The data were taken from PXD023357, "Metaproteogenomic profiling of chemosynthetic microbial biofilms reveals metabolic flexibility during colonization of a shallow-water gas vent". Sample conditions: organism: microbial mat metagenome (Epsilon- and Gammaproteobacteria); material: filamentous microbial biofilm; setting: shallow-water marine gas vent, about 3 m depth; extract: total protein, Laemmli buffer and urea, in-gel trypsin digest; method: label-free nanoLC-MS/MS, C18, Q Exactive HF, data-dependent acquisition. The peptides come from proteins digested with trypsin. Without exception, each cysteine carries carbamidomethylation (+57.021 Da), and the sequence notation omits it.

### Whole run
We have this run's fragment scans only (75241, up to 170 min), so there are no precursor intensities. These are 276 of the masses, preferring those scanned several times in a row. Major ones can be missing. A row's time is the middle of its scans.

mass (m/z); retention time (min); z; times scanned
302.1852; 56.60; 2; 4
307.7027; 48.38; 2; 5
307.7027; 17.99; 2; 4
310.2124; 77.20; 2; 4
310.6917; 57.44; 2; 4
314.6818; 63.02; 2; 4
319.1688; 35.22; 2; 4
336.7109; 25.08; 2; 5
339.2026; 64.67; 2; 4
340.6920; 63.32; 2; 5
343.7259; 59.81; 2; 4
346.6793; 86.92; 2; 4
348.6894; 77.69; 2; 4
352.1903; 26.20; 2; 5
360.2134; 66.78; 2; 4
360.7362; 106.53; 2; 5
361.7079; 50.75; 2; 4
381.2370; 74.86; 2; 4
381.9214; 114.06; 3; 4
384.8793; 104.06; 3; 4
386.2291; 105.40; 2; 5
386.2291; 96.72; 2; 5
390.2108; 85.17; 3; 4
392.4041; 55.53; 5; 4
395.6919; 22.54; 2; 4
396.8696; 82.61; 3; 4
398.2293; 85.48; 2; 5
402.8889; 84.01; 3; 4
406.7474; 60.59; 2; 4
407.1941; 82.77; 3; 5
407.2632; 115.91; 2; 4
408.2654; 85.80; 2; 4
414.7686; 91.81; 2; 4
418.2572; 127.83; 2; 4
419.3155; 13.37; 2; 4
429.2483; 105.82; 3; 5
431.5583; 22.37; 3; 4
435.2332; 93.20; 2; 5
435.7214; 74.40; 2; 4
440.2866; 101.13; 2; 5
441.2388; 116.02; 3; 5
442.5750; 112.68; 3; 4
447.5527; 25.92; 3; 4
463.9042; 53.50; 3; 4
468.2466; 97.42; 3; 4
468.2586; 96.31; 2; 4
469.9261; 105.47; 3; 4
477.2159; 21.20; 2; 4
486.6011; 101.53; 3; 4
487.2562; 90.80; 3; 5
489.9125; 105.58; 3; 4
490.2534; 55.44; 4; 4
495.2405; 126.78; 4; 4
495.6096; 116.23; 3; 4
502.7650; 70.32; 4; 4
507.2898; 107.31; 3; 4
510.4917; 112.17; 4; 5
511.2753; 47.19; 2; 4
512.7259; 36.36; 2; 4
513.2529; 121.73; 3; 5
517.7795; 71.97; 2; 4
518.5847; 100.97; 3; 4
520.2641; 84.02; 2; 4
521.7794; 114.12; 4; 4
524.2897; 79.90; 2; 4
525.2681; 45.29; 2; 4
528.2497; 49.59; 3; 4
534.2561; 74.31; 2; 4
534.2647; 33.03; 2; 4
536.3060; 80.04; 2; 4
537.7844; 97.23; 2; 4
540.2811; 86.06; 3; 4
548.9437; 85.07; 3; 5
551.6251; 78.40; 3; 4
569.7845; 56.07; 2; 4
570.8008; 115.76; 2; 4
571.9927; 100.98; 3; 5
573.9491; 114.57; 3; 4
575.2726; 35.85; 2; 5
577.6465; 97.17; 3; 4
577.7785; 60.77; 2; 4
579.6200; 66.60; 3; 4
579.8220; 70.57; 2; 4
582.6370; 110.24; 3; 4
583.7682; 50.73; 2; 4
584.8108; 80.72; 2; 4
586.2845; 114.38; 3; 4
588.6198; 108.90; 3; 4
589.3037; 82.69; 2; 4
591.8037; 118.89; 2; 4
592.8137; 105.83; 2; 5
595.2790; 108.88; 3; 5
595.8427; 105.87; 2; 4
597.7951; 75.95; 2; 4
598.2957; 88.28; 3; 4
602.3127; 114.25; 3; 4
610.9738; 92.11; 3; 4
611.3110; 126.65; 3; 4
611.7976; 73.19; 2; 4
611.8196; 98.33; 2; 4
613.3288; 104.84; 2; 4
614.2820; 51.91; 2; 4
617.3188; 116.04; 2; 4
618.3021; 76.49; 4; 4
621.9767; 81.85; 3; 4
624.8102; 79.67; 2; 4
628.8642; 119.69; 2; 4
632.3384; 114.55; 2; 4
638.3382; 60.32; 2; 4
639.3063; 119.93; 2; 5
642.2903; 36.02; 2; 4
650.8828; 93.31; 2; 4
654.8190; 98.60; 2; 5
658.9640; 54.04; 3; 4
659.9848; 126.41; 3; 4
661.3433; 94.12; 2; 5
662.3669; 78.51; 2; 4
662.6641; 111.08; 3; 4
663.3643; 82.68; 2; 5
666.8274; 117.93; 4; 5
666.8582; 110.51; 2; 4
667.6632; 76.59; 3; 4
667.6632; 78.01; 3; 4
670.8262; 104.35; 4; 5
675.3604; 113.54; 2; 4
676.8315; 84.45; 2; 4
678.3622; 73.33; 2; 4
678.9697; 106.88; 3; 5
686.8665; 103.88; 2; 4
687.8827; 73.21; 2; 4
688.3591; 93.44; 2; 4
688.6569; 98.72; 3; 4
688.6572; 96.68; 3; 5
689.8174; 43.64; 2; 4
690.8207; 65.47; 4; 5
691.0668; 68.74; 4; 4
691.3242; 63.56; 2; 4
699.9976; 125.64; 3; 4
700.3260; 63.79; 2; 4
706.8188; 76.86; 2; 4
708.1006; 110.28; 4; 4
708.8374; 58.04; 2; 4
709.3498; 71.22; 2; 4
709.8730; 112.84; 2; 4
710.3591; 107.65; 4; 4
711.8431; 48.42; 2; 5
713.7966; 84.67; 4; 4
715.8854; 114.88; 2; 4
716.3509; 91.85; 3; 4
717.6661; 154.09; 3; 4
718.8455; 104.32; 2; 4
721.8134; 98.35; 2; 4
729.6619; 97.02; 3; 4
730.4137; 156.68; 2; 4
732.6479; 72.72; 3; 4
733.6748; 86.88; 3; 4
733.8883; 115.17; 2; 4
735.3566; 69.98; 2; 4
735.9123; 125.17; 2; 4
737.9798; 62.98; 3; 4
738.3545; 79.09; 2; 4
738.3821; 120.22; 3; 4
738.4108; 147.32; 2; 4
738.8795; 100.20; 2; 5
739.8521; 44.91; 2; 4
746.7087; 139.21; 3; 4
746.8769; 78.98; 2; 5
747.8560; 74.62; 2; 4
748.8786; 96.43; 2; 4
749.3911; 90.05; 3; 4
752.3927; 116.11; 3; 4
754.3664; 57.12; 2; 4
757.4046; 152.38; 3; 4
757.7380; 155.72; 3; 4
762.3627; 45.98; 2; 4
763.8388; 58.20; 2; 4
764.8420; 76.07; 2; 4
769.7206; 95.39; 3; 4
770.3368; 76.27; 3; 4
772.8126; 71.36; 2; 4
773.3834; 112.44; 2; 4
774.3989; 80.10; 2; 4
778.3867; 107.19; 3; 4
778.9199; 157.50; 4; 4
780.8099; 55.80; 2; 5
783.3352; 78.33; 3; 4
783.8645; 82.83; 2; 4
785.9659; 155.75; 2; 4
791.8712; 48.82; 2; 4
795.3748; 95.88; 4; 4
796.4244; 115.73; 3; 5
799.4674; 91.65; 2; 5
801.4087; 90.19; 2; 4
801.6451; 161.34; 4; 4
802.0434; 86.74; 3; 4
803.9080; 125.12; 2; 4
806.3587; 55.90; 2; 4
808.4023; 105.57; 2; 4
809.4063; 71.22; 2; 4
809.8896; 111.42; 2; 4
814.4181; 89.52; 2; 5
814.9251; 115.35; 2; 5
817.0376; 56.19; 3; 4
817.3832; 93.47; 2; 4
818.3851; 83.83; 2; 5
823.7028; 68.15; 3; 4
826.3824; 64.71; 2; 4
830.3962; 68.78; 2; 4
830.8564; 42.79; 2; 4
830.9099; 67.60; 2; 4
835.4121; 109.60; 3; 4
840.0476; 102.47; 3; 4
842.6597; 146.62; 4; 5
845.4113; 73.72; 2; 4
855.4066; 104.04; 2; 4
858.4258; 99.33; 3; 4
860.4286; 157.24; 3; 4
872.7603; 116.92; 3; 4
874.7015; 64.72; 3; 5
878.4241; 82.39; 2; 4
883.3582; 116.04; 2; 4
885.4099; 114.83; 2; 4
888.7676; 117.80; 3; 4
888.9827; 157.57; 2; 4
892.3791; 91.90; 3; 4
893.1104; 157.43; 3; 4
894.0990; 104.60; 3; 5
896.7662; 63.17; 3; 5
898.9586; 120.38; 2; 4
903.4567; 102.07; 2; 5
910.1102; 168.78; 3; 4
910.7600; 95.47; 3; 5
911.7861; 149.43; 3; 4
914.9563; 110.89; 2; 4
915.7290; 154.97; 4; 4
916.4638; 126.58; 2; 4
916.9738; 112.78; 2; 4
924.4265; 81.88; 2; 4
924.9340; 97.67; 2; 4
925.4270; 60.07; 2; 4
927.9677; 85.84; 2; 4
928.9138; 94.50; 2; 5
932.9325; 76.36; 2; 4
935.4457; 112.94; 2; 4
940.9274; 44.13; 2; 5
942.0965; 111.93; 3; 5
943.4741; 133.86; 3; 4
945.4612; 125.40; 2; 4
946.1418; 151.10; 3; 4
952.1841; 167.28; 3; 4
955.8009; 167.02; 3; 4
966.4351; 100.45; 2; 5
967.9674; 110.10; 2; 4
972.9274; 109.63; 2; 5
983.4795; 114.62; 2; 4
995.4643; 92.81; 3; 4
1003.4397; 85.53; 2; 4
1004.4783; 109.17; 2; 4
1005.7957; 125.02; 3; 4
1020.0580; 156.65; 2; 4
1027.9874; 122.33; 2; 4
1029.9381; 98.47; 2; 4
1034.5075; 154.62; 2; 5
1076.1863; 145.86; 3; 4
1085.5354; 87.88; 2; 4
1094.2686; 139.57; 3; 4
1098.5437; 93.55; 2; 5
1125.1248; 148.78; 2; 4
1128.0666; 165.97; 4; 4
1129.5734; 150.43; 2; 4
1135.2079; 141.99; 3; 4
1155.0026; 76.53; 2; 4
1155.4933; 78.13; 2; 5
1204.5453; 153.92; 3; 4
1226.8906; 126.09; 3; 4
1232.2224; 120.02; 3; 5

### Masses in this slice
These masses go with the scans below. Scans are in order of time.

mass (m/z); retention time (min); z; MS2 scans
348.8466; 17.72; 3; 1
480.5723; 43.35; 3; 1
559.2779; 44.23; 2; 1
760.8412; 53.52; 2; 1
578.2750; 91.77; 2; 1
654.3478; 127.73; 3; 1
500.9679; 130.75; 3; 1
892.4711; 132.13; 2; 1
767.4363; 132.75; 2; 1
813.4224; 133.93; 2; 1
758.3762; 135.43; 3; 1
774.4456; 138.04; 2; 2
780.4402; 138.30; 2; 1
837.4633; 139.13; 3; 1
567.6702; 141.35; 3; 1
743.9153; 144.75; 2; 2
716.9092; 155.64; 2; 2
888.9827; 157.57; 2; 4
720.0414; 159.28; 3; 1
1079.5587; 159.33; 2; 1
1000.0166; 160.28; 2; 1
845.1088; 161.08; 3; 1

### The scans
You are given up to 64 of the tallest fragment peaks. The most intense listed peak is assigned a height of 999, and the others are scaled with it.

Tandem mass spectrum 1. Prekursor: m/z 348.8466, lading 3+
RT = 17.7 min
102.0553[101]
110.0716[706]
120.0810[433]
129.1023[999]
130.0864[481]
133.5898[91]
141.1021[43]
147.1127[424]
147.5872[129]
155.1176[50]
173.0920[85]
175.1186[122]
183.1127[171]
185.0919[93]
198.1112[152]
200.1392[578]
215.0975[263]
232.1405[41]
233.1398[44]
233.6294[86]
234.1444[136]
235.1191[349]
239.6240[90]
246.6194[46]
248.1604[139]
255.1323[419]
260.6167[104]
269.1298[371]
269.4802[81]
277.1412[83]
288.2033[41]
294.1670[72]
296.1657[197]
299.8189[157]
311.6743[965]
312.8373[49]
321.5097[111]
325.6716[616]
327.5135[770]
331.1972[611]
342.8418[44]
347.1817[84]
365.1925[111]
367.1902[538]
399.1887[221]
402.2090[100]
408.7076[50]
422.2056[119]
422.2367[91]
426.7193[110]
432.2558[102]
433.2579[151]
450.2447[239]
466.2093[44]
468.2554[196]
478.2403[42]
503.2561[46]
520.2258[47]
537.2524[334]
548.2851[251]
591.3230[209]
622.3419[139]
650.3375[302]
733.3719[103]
Fragment matches:
  102.0553 imm(E)
  110.0716 imm(H)
  129.1023 y1-H2O
  130.0864 y1-NH3
  147.1127 y1
  147.5872 b2^2
  248.1604 y2
  260.6167 b4-NH3^2
  269.1298 b4^2
  277.1412 b2-NH3
  294.1670 b2
  325.6716 b5^2
  327.5135 precursor-CH4SO^3
  331.1972 y3-CH4SO
  342.8418 precursor-H2O^3
  399.1887 b6^2
  520.2258 b4-NH3
  537.2524 b4
  622.3419 a5
  650.3375 b5
  733.3719 b6-CH4SO
Ranked matches: {"HRENIM(ox)TK": 0.98}

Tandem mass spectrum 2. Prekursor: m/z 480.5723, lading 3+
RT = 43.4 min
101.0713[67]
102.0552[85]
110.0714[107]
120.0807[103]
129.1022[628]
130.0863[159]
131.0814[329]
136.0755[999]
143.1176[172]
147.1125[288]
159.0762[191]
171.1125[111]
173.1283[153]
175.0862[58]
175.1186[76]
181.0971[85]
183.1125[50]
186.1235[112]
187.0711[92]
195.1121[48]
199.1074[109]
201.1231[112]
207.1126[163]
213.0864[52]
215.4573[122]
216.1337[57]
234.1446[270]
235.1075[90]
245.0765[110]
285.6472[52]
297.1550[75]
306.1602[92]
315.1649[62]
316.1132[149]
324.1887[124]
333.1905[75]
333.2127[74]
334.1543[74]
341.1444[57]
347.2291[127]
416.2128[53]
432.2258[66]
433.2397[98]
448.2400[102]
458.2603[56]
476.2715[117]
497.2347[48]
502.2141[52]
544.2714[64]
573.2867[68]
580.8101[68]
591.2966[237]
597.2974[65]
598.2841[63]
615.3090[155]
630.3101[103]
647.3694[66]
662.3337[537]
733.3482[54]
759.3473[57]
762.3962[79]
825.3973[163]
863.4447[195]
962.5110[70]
Fragment matches:
  101.0713 imm(Q)
  102.0552 imm(E)
  129.1022 y1-H2O
  130.0863 y1-NH3
  136.0755 imm(Y)
  147.1125 y1
  159.0762 internal AD-CO
  173.1283 internal IS-CO
  183.1125 internal IS-H2O
  186.1235 b2
  187.0711 internal AD
  201.1231 internal IS
  207.1126 internal AY-CO
  216.1337 y2-H2O
  234.1446 y2
  235.1075 internal AY
  245.0765 internal DE
  297.1550 b3-H2O
  315.1649 b3
  316.1132 internal ADE
  347.2291 y3
  416.2128 b4
  458.2603 y4-H2O
  476.2715 y4
  544.2714 b5
  573.2867 y5-H2O
  591.2966 y5
  597.2974 b6-H2O
  598.2841 b6-NH3
  615.3090 b6
  662.3337 y6
  825.3973 y7
Ranked matches: {"GKETQAYADEISK": 0.99}

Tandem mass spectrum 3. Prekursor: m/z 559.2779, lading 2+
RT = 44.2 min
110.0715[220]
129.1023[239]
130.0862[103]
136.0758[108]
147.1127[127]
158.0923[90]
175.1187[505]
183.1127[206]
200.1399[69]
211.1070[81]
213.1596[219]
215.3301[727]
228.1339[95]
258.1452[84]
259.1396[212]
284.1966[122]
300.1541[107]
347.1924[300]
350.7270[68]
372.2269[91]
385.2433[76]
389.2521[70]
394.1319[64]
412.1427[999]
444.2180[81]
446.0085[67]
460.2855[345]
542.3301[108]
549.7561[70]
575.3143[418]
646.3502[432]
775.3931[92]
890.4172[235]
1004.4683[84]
Fragment matches:
  158.0923 y1-NH3
  175.1187 y1
  200.1399 a2
  211.1070 b2-NH3
  228.1339 b2
  259.1396 y2-NH3
  300.1541 internal N(deam)AL
  372.2269 y3-NH3
  389.2521 y3
  460.2855 y4
  575.3143 y5
  646.3502 y6
  775.3931 y7
  890.4172 y8
  1004.4683 y9
Ranked matches: {"LNDEAN(deam)ALTR": 0.99}

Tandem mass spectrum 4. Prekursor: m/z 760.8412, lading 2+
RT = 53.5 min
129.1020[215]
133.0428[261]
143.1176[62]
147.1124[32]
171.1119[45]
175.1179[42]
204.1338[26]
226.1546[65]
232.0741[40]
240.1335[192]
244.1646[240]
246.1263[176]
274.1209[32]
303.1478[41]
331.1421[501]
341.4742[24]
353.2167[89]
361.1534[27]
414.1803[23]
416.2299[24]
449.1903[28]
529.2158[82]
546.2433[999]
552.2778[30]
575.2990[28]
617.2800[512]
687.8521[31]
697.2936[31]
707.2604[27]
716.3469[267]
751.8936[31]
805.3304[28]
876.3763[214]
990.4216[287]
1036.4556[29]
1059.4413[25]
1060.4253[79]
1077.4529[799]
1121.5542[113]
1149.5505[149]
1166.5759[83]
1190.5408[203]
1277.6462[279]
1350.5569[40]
Fragment matches:
  133.0428 imm(C(cam))
  143.1176 a2
  171.1119 b2
  175.1179 y1
  232.0741 internal AC
  246.1263 internal CI-CO
  274.1209 internal CI
  303.1478 a3
  331.1421 b3
  361.1534 internal CIS
  449.1903 y3
  529.2158 y4-NH3
  546.2433 y4
  617.2800 y5
  716.3469 y6
  805.3304 b7
  876.3763 y7
  990.4216 y8
  1059.4413 y9-H2O
  1060.4253 y9-NH3
  1077.4529 y9
  1190.5408 y10
  1350.5569 y11
Ranked matches: {"VACISNCVAPCNR": 0.99}

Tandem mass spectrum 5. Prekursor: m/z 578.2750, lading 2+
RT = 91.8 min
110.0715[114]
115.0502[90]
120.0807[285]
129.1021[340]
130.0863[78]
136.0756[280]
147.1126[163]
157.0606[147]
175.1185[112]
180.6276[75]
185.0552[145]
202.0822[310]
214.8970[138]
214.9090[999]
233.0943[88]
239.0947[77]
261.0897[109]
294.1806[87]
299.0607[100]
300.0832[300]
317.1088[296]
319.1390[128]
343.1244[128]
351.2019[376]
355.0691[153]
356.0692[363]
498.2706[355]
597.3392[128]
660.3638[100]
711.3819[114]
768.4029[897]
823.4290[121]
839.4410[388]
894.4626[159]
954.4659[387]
Fragment matches:
  120.0807 imm(F)
  129.1021 y1-H2O
  130.0863 y1-NH3
  147.1126 y1
  185.0552 b2-NH3
  202.0822 b2
  294.1806 y2
  300.0832 b3-NH3
  317.1088 b3
  351.2019 y3
  498.2706 y4
  597.3392 y5
  711.3819 y6
  768.4029 y7
  839.4410 y8
  954.4659 y9
Ranked matches: {"SNDAGNVFGFK": 0.99}

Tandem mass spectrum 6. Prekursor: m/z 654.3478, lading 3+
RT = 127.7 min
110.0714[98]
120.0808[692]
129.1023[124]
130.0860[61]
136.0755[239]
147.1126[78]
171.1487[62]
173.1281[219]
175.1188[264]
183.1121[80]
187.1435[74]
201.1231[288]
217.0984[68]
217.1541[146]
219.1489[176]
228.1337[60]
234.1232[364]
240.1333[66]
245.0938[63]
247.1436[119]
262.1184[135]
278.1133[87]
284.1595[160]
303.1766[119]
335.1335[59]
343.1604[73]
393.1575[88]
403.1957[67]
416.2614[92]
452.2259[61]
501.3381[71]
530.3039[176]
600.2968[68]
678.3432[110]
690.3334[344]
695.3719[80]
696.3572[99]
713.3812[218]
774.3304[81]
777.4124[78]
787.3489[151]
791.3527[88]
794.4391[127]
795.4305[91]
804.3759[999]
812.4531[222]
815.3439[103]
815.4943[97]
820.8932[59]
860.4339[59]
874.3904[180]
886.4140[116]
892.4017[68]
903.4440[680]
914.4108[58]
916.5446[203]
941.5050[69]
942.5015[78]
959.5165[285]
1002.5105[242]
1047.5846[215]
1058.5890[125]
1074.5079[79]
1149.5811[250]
Fragment matches:
  120.0808 imm(F)
  175.1188 y1
  219.1489 internal VF-CO
  228.1337 internal NL
  240.1333 b2-H2O
  247.1436 internal VF
  303.1766 y2
  343.1604 internal LDN
  416.2614 y3
  452.2259 y7^2
  530.3039 y4
  600.2968 b5
  690.3334 y5
  695.3719 b6-H2O
  696.3572 b6-NH3
  713.3812 b6
  787.3489 y6-NH3
  794.4391 b7-H2O
  795.4305 b7-NH3
  804.3759 y6
  812.4531 b7
  886.4140 y7-NH3
  903.4440 y7
  941.5050 b8-H2O
  942.5015 b8-H2O isotope
  959.5165 b8
  1002.5105 y8
  1058.5890 b9
  1149.5811 y9
Ranked matches: {"EKLDNLVFVVNCNLQR": 0.99}

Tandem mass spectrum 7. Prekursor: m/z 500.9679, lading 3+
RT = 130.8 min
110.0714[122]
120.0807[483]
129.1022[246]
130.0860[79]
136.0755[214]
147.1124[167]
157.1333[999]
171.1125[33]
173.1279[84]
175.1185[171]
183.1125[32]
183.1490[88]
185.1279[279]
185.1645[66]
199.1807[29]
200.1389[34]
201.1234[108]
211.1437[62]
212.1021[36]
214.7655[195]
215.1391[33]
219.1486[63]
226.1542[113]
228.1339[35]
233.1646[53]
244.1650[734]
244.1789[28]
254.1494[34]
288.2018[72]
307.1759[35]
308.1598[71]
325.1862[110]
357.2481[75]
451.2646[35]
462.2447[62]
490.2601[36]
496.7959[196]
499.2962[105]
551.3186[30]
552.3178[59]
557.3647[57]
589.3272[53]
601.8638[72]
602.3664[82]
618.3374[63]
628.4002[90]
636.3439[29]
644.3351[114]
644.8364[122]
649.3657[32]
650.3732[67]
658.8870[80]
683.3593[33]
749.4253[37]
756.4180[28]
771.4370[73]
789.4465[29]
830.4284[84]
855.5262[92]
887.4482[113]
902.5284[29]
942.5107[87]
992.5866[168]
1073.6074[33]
Fragment matches:
  110.0714 imm(H)
  129.1022 y1-H2O
  130.0860 y1-NH3
  147.1124 y1
  157.1333 a2
  173.1279 internal SI-CO
  183.1125 internal SI-H2O
  183.1490 internal PI-CO
  185.1279 b2
  200.1389 internal IN-CO
  201.1234 internal SI
  211.1437 internal PI
  212.1021 internal NP
  226.1542 y2-H2O
  228.1339 internal IN
  244.1650 y2
  325.1862 internal INP
  357.2481 y3
  462.2447 internal NPIH
  496.7959 y9^2
  557.3647 y5
  601.8638 y11^2
  602.3664 y11^2 isotope
  628.4002 y6
  650.3732 y12-NH3^2
  658.8870 y12^2
  855.5262 y8
  992.5866 y9
Ranked matches: {"AINPIHNIASILPK": 0.99}

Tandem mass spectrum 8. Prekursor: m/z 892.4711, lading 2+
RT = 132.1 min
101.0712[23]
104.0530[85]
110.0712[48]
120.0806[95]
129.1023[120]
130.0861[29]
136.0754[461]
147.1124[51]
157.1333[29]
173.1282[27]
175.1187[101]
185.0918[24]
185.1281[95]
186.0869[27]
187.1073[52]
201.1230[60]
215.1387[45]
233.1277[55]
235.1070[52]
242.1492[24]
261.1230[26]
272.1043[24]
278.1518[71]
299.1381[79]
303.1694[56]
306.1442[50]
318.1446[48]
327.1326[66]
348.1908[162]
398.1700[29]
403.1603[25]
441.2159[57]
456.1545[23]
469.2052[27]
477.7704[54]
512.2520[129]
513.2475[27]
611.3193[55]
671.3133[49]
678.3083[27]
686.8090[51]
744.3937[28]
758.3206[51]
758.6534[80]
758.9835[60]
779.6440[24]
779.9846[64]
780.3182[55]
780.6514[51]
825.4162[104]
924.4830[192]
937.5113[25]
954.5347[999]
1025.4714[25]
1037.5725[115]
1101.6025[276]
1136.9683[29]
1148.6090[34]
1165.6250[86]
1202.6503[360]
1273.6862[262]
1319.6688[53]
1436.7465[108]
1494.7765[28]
Fragment matches:
  101.0712 imm(Q)
  120.0806 imm(F)
  136.0754 imm(Y)
  157.1333 a2
  175.1187 y1
  185.1281 b2
  235.1070 internal YA
  242.1492 internal IQ
  299.1381 internal YY-CO
  327.1326 internal YY
  348.1908 b3
  398.1700 internal YYA
  477.7704 y8^2
  744.3937 y6
  937.5113 y8-NH3
  954.5347 y8
  1101.6025 y9
  1202.6503 y10
  1273.6862 y11
  1436.7465 y12
Ranked matches: {"ALYYATFPIQEQALR": 0.99}

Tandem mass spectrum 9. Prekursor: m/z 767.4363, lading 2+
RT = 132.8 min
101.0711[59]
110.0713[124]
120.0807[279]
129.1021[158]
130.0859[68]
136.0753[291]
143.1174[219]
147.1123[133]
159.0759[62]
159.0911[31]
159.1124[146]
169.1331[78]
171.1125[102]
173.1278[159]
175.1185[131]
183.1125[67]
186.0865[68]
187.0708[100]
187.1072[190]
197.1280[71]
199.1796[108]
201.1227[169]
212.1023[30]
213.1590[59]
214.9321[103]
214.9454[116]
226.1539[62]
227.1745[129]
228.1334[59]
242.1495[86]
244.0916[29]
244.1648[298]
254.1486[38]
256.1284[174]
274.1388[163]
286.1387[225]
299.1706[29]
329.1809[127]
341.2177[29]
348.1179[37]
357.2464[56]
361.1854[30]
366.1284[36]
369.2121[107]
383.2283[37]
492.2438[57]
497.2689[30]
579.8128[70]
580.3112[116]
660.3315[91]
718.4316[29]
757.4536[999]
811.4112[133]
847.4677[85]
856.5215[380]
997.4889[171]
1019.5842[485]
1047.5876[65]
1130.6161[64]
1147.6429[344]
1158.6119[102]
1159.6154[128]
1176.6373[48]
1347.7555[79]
Fragment matches:
  101.0711 imm(Q)
  136.0753 imm(Y)
  159.1124 a2
  169.1331 internal VP-CO
  173.1278 internal SL-CO
  175.1185 y1
  183.1125 internal SL-H2O
  187.1072 b2
  197.1280 internal VP
  199.1796 internal IL-CO
  201.1227 internal SL
  227.1745 internal IL
  242.1495 internal LQ
  256.1284 b3-H2O
  274.1388 b3
  329.1809 internal SLQ
  369.2121 b4-H2O
  383.2283 internal PTAI
  492.2438 internal SLQY
  497.2689 b5-H2O
  660.3315 b6-H2O
  757.4536 y7
  856.5215 y8
  1019.5842 y9
  1130.6161 y10-NH3
  1147.6429 y10
  1347.7555 y12
Ranked matches: {"SVSLQYVPTAILSR": 0.99}

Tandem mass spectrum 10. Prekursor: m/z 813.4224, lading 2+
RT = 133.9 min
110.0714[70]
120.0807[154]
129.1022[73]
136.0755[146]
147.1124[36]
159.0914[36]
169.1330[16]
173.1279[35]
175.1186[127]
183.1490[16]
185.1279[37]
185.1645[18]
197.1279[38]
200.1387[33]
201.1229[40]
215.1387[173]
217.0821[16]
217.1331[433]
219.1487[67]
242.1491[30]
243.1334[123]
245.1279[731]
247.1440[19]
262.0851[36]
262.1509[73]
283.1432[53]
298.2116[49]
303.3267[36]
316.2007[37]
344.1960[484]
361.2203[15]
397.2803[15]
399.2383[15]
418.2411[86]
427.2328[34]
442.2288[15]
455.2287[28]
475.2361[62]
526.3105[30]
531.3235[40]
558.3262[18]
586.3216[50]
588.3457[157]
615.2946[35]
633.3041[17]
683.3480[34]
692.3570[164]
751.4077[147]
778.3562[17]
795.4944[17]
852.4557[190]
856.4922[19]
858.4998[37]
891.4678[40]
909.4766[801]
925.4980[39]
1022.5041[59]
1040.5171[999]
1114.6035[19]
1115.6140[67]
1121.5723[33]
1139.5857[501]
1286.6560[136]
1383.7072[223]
Fragment matches:
  120.0807 imm(F)
  136.0755 imm(Y)
  175.1186 y1
  215.1387 a2
  217.1331 internal PF-CO
  219.1487 internal FV-CO
  243.1334 b2
  245.1279 internal PF
  247.1440 internal FV
  262.1509 y2
  344.1960 y3-NH3
  361.2203 y3
  418.2411 y4
  475.2361 internal PFVM
  531.3235 y5
  558.3262 a5
  586.3216 b5
  588.3457 y6
  633.3041 internal PFVMGT
  683.3480 y13-H2O^2
  692.3570 y13^2
  751.4077 y7
  852.4557 y8
  891.4678 y9-H2O
  909.4766 y9
  1022.5041 y10-H2O
  1040.5171 y10
  1121.5723 y11-H2O
  1139.5857 y11
  1286.6560 y12
  1383.7072 y13
Ranked matches: {"LEPFVMGTYGIGVSR": 0.99}

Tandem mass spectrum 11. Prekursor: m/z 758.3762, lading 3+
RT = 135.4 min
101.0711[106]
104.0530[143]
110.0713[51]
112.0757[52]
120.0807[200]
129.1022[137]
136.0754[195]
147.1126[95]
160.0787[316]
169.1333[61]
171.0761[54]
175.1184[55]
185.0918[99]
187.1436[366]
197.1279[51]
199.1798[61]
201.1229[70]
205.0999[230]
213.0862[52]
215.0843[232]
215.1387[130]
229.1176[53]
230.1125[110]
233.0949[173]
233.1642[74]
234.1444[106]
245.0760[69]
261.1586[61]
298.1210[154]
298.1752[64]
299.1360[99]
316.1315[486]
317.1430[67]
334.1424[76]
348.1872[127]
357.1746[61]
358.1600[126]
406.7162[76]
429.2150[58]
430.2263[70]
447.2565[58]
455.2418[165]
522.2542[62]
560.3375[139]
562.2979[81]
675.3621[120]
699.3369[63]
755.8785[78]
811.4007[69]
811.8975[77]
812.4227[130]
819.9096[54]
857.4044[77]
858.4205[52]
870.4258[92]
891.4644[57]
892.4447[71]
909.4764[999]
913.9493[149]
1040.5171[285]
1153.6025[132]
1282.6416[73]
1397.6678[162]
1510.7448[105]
Fragment matches: none made
Ranked matches: no confident match

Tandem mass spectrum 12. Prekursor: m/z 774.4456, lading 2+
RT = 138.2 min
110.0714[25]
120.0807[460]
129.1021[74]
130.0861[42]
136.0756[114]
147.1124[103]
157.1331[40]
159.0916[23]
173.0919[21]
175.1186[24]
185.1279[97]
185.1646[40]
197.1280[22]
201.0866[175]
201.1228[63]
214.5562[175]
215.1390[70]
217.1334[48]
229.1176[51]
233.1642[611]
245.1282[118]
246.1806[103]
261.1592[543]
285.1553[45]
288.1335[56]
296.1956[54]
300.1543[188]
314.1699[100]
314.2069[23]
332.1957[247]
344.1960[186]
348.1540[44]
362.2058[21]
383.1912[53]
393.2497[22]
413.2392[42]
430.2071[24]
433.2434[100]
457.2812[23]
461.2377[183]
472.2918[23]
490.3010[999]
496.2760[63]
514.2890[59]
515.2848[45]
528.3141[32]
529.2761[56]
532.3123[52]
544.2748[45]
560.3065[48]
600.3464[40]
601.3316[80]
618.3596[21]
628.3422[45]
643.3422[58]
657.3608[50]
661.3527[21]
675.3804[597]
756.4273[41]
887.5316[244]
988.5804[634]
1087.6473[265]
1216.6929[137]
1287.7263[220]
Fragment matches:
  120.0807 imm(F)
  129.1021 y1-H2O
  130.0861 y1-NH3
  147.1124 y1
  197.1280 internal IT-H2O
  215.1390 internal IT
  217.1334 internal PF-CO
  233.1642 a2
  245.1282 internal PF
  246.1806 y2
  261.1592 b2
  285.1553 internal VGQ
  296.1956 internal TLV-H2O
  300.1543 internal LGE
  314.2069 internal TLV
  344.1960 internal PFV
  393.2497 y3
  413.2392 internal LGEI
  430.2071 internal GQPF
  472.2918 y4-H2O
  490.3010 y4
  532.3123 a5
  560.3065 b5
  601.3316 y5-NH3
  618.3596 y5
  643.3422 b6-H2O
  661.3527 b6
  675.3804 y6
  756.4273 b7-H2O
  887.5316 y8
  988.5804 y9
  1287.7263 y12
Ranked matches: {"FLGEITLVGQPFVK": 0.99}

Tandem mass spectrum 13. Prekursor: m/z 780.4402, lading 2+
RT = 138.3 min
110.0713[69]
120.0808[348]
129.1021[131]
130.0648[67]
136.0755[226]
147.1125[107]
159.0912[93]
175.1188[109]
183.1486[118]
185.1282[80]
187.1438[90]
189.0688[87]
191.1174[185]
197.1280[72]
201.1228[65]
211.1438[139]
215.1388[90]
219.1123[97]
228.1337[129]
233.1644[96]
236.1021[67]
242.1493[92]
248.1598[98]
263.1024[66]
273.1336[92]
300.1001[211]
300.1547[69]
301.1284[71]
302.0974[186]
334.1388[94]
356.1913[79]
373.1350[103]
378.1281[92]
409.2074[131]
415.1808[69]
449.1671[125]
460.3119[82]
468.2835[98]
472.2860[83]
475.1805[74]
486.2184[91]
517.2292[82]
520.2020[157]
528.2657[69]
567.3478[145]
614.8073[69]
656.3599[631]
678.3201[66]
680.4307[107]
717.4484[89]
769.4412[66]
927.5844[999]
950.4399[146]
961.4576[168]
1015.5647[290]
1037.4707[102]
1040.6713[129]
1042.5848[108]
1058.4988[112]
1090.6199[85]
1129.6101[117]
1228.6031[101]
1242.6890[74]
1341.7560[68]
Fragment matches:
  120.0808 imm(F)
  129.1021 y1-H2O
  147.1125 y1
  191.1174 a2
  219.1123 b2
  248.1598 y2
  300.1547 internal DAL
  302.0974 internal DDA
  334.1388 b3
  378.1281 internal FDD
  415.1808 internal DDAL
  449.1671 b4
  460.3119 y4
  468.2835 internal PLTGV
  520.2020 b5
  567.3478 internal PLTGVV
  717.4484 y7
  927.5844 y9
  1040.6713 y10
  1341.7560 y13
Ranked matches: {"AFDDALPLTGVVLTK": 0.99}

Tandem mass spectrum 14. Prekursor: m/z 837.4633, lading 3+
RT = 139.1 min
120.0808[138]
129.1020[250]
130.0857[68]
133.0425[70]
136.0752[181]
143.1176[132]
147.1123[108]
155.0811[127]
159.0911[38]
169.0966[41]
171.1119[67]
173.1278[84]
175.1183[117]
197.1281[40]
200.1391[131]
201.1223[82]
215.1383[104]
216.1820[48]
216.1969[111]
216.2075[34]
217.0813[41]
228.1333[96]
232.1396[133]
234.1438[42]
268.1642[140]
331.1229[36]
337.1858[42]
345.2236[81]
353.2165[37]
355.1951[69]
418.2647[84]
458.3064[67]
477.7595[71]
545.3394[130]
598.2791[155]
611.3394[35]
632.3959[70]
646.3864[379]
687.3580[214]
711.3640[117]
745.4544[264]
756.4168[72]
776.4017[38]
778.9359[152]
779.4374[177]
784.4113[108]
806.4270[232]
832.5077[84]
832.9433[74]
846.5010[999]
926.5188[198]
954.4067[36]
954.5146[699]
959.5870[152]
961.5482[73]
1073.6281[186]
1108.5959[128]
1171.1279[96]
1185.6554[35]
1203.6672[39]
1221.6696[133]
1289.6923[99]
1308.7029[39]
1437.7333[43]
Fragment matches:
  133.0425 imm(C(cam))
  143.1176 a2
  155.0811 internal PG
  171.1119 b2
  173.1278 internal SL-CO
  175.1183 y1
  197.1281 internal IT-H2O
  200.1391 internal NI-CO
  201.1223 internal SL
  215.1383 internal IT
  217.0813 internal SE
  228.1333 internal NI
  232.1396 y2
  268.1642 internal PGI
  331.1229 internal SEN
  345.2236 y3
  355.1951 internal PGLS
  458.3064 y4
  477.7595 b9^2
  545.3394 y5
  598.2791 internal PGLSEN
  611.3394 b12^2
  646.3864 y6
  687.3580 b6
  745.4544 y7
  756.4168 a7
  776.4017 b15^2
  778.9359 y15^2
  779.4374 y15^2 isotope
  784.4113 b7
  832.9433 b16^2
  846.5010 y8
  926.5188 a9
  954.5146 b9
  959.5870 y9
  1073.6281 y10
  1108.5959 b11
  1203.6672 b12-H2O
  1221.6696 b12
  1289.6923 y12
  1308.7029 b13
Ranked matches: {"GICSLRPGIPGLSENITVTSIIGR": 0.99}

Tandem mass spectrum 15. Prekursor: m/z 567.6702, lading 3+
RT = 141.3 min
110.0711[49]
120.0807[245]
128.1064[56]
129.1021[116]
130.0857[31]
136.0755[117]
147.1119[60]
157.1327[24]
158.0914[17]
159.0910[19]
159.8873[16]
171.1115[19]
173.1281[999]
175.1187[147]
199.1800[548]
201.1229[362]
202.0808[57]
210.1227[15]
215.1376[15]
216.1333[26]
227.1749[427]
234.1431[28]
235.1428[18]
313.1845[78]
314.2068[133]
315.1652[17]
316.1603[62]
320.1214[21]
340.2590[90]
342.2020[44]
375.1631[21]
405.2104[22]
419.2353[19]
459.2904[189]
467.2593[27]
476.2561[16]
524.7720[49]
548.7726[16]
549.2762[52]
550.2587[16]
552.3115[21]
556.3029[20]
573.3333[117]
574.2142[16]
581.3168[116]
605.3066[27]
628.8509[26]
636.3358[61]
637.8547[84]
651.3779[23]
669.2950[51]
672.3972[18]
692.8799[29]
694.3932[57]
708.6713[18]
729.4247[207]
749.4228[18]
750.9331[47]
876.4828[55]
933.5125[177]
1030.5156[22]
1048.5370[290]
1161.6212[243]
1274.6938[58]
Fragment matches:
  120.0807 imm(F)
  129.1021 y1-H2O
  130.0857 y1-NH3
  147.1119 y1
  215.1376 b2
  313.1845 internal PSK
  320.1214 internal DGF
  342.2020 internal ILD
  459.2904 y4
  467.2593 y9^2
  524.7720 y10^2
  556.3029 y5-NH3
  573.3333 y5
  581.3168 y11^2
  628.8509 y12-H2O^2
  637.8547 y12^2
  672.3972 y6
  729.4247 y7
  876.4828 y8
  933.5125 y9
  1048.5370 y10
  1161.6212 y11
  1274.6938 y12
Ranked matches: {"TLLVILDGFGVNPSKK": 0.85, "TLVLILDGFGVNPSKK": 0.15}

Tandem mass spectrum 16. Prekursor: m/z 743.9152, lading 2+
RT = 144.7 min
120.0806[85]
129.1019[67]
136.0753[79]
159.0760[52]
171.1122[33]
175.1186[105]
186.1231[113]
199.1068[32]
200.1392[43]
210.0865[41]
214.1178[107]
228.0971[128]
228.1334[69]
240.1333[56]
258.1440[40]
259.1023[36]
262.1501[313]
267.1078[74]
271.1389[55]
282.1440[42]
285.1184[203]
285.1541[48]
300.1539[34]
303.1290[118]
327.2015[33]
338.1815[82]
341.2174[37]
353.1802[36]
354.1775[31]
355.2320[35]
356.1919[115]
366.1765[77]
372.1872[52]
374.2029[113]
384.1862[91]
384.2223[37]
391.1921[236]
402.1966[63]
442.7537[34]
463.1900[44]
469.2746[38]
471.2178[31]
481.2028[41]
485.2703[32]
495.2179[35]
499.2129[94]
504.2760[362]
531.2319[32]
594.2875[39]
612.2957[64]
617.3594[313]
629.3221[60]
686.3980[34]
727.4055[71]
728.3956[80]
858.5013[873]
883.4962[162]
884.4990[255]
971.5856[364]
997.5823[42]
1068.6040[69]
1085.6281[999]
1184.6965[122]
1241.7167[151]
Fragment matches:
  159.0760 internal TG
  175.1186 y1
  186.1231 internal VN-CO
  200.1392 internal NL-CO
  214.1178 internal VN
  228.0971 b3-H2O
  228.1334 internal NL
  240.1333 internal TGV-H2O
  258.1440 internal TGV
  262.1501 y2
  271.1389 internal GVN
  285.1184 b4-H2O
  303.1290 b4
  327.2015 internal VNL
  341.2174 internal NLL
  355.2320 internal LLQ
  372.1872 internal TGVN
  374.2029 a5
  384.1862 b5-H2O
  384.2223 internal GVNL
  391.1921 y3
  402.1966 b5
  469.2746 internal NLLQ
  499.2129 b6-NH3
  504.2760 y4
  612.2957 b7-NH3
  617.3594 y5
  629.3221 b7
  727.4055 y6-H2O
  728.3956 y6-NH3
  858.5013 y7
  971.5856 y8
  1068.6040 y9-NH3
  1085.6281 y9
  1184.6965 y10
  1241.7167 y11
Ranked matches: {"GSTGVNLLQLLESR": 0.99}

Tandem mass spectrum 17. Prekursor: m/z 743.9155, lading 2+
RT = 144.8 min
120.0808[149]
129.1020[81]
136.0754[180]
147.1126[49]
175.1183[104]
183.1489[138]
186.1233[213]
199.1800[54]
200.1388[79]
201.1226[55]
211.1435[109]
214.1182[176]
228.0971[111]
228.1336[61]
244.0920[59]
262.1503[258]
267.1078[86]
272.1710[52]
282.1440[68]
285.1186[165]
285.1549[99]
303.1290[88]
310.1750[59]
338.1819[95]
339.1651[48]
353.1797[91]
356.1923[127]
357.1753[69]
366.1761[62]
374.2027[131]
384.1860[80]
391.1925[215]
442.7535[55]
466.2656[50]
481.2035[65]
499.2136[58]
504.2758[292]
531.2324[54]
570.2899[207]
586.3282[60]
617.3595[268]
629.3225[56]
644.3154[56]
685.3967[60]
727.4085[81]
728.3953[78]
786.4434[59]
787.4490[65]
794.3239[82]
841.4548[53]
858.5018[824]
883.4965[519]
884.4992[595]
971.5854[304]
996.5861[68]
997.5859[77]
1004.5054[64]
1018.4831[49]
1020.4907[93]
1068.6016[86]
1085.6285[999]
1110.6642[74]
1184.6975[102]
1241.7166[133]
The same precursor as scan 16 and at about the same time. Shared peaks include scan 16's y3, y4, y5, y7, y8, y9, y10 and y11.
Fragment matches:
  175.1183 y1
  186.1233 internal VN-CO
  200.1388 internal NL-CO
  214.1182 internal VN
  228.0971 b3-H2O
  228.1336 internal NL
  262.1503 y2
  285.1186 b4-H2O
  303.1290 b4
  384.1860 b5-H2O
  391.1925 y3
  499.2136 b6-NH3
  504.2758 y4
  617.3595 y5
  629.3225 b7
  727.4085 y6-H2O
  728.3953 y6-NH3
  858.5018 y7
  971.5854 y8
  1068.6016 y9-NH3
  1085.6285 y9
  1184.6975 y10
  1241.7166 y11
Ranked matches: {"GSTGVNLLQLLESR": 0.99}

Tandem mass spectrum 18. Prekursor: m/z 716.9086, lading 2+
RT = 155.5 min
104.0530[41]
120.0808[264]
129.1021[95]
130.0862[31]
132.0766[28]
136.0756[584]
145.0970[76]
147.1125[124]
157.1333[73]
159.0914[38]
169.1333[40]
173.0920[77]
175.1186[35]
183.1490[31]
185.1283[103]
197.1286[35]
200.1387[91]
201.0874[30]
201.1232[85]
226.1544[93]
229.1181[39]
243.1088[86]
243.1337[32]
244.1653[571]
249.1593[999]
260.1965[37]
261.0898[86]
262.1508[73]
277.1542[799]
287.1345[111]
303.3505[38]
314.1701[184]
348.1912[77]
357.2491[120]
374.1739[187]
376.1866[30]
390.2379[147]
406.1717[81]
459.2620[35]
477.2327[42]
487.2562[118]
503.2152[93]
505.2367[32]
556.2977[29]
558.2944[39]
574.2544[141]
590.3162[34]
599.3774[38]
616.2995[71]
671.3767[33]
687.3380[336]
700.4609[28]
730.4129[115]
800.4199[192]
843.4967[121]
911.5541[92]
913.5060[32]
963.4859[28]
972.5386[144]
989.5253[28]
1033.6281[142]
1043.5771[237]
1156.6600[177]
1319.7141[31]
Fragment matches:
  104.0530 imm(M)
  129.1021 y1-H2O
  130.0862 y1-NH3
  136.0756 imm(Y)
  147.1125 y1
  157.1333 internal LA-CO
  173.0920 internal AE-CO
  185.1283 internal LA
  201.0874 internal AE
  226.1544 y2-H2O
  243.1337 internal EI
  244.1653 y2
  249.1593 a2
  261.0898 internal ME
  277.1542 b2
  314.1701 internal LAE
  348.1912 internal YLA
  357.2491 y3
  374.1739 internal EIM
  390.2379 b3
  477.2327 internal YLAE
  487.2562 internal IMEI
  503.2152 internal EIME
  590.3162 b5
  599.3774 y5
  730.4129 y6
  843.4967 y7
  963.4859 b8
  972.5386 y8
  1043.5771 y9
  1156.6600 y10
  1319.7141 y11
Ranked matches: {"IYLAEIMEIIPK": 0.99}

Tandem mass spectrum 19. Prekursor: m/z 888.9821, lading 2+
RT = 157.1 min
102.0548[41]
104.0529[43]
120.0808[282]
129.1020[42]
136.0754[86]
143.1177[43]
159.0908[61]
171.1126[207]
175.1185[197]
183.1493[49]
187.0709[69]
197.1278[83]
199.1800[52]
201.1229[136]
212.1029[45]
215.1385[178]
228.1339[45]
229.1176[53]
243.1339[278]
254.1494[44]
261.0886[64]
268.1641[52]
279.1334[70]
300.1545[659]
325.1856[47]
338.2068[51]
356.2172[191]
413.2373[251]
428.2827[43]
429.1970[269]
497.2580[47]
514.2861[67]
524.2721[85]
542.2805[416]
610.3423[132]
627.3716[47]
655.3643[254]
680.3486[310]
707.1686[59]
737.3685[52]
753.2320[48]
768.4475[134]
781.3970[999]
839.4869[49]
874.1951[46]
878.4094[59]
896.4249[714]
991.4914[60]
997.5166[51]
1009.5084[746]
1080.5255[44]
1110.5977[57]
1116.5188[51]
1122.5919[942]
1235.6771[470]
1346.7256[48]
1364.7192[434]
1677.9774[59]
Fragment matches:
  102.0548 imm(E)
  120.0808 imm(F)
  143.1177 a2
  171.1126 b2
  175.1185 y1
  187.0709 internal GE
  201.1229 internal LD-CO
  212.1029 internal PN
  215.1385 internal EL-CO
  229.1176 internal LD
  243.1339 internal EL
  300.1545 b3
  338.2068 internal LEI-H2O
  356.2172 internal LEI
  413.2373 b4
  429.1970 internal GELE
  514.2861 a5
  524.2721 b5-H2O
  542.2805 b5
  627.3716 a6
  655.3643 b6
  680.3486 y5
  768.4475 b7
  781.3970 y6
  878.4094 y7-H2O
  896.4249 y7
  991.4914 y8-H2O
  1009.5084 y8
  1122.5919 y9
  1235.6771 y10
  1364.7192 y11
Ranked matches: {"IGELEILLDTPNFFR": 0.99}

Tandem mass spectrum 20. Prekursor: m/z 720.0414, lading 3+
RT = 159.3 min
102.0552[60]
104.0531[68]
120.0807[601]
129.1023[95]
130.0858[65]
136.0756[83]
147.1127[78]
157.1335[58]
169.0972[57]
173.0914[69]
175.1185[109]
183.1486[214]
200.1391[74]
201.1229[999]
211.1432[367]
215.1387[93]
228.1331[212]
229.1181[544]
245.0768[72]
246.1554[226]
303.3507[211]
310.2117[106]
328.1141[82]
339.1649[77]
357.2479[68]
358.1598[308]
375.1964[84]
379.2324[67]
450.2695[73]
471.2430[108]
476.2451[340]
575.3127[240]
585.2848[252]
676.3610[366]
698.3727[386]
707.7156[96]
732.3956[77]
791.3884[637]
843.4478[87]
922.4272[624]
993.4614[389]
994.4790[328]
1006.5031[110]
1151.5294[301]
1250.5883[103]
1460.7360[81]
Fragment matches:
  102.0552 imm(E)
  104.0531 imm(M)
  175.1185 y1
  183.1486 internal LP-CO
  200.1391 internal IN-CO
  201.1229 a2
  211.1432 internal LP
  228.1331 internal IN
  229.1181 b2
  246.1554 y2
  310.2117 internal PLV
  358.1598 b3
  375.1964 y3
  471.2430 b4
  476.2451 y4
  575.3127 y5
  585.2848 b5
  676.3610 y6
  698.3727 b6
  791.3884 y7
  922.4272 y8
  993.4614 y9
  1151.5294 y11
  1460.7360 y14
Ranked matches: {"DIT(fo)INLPLVSAAMDTVTEAR": 0.90}

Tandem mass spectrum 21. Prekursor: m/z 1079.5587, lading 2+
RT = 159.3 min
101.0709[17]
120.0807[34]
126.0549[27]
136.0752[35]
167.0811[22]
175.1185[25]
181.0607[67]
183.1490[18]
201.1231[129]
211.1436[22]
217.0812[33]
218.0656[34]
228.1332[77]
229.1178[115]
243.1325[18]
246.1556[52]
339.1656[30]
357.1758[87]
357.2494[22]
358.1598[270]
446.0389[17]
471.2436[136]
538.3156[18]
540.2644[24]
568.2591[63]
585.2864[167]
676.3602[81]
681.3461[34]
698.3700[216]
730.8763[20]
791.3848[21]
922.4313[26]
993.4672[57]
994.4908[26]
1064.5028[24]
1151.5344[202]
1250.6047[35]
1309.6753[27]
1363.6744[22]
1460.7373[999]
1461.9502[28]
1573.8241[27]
The same neutral mass as scan 20, in a different charge state and at about the same time. Shared peaks include that scan's y1, y2, y6, y7, y8, y9, y11 and y14.
Fragment matches:
  175.1185 y1
  183.1490 internal LP-CO
  201.1231 a2
  211.1436 internal LP
  217.0812 internal DT
  228.1332 internal IN
  229.1178 b2
  243.1325 internal IT(fo)
  246.1556 y2
  339.1656 internal T(fo)IN-H2O
  357.1758 internal T(fo)IN
  358.1598 b3
  471.2436 b4
  568.2591 b5-NH3
  585.2864 b5
  676.3602 y6
  681.3461 b6-NH3
  698.3700 b6
  730.8763 y14^2
  791.3848 y7
  922.4313 y8
  993.4672 y9
  1064.5028 y10
  1151.5344 y11
  1250.6047 y12
  1363.6744 y13
  1460.7373 y14
  1573.8241 y15
Ranked matches: {"DIT(fo)INLPLVSAAMDTVTEAR": 0.85}

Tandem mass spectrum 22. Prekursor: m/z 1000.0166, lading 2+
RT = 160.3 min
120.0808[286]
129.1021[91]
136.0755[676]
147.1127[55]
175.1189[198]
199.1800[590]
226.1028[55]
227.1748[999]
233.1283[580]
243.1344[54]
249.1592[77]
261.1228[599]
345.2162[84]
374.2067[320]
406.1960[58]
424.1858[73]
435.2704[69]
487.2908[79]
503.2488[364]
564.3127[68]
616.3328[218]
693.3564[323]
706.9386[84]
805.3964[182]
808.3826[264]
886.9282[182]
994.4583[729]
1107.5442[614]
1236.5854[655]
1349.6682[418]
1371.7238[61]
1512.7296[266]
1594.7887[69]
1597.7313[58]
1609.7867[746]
Fragment matches: none made
Ranked matches: unassigned

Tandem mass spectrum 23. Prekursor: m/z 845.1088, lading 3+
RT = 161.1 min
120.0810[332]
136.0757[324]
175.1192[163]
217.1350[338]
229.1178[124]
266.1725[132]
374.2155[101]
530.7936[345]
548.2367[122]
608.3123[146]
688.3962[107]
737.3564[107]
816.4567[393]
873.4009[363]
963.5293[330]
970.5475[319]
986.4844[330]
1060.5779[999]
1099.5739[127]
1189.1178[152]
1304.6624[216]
Fragment matches:
  120.0810 imm(F)
  175.1192 y1
  229.1178 internal LD
  530.7936 y10^2
  688.3962 y6
  816.4567 y8
  963.5293 y9
  1060.5779 y10
  1304.6624 y12
Ranked matches: {"ALAMQPKIMLMDEPFGALDALTR as its M+1 isotope": 0.90}

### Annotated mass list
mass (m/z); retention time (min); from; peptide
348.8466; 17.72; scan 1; HRENIM(ox)TK
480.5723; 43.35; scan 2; GKETQAYADEISK
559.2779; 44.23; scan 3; LNDEAN(deam)ALTR
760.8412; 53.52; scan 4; VACISNCVAPCNR
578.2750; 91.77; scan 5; SNDAGNVFGFK
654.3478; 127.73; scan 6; EKLDNLVFVVNCNLQR
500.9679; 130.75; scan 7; AINPIHNIASILPK
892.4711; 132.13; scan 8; ALYYATFPIQEQALR
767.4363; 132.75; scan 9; SVSLQYVPTAILSR
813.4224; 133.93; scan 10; LEPFVMGTYGIGVSR
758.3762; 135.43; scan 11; unlabelled
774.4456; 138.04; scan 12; FLGEITLVGQPFVK
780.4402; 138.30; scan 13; AFDDALPLTGVVLTK
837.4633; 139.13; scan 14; GICSLRPGIPGLSENITVTSIIGR
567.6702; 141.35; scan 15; TLLVILDGFGVNPSKK
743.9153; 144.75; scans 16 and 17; GSTGVNLLQLLESR
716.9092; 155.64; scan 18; IYLAEIMEIIPK
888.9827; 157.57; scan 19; IGELEILLDTPNFFR
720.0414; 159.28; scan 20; DIT(fo)INLPLVSAAMDTVTEAR
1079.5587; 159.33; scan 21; DIT(fo)INLPLVSAAMDTVTEAR
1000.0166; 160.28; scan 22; unlabelled
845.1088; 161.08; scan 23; ALAMQPKIMLMDEPFGALDALTR as its M+1 isotope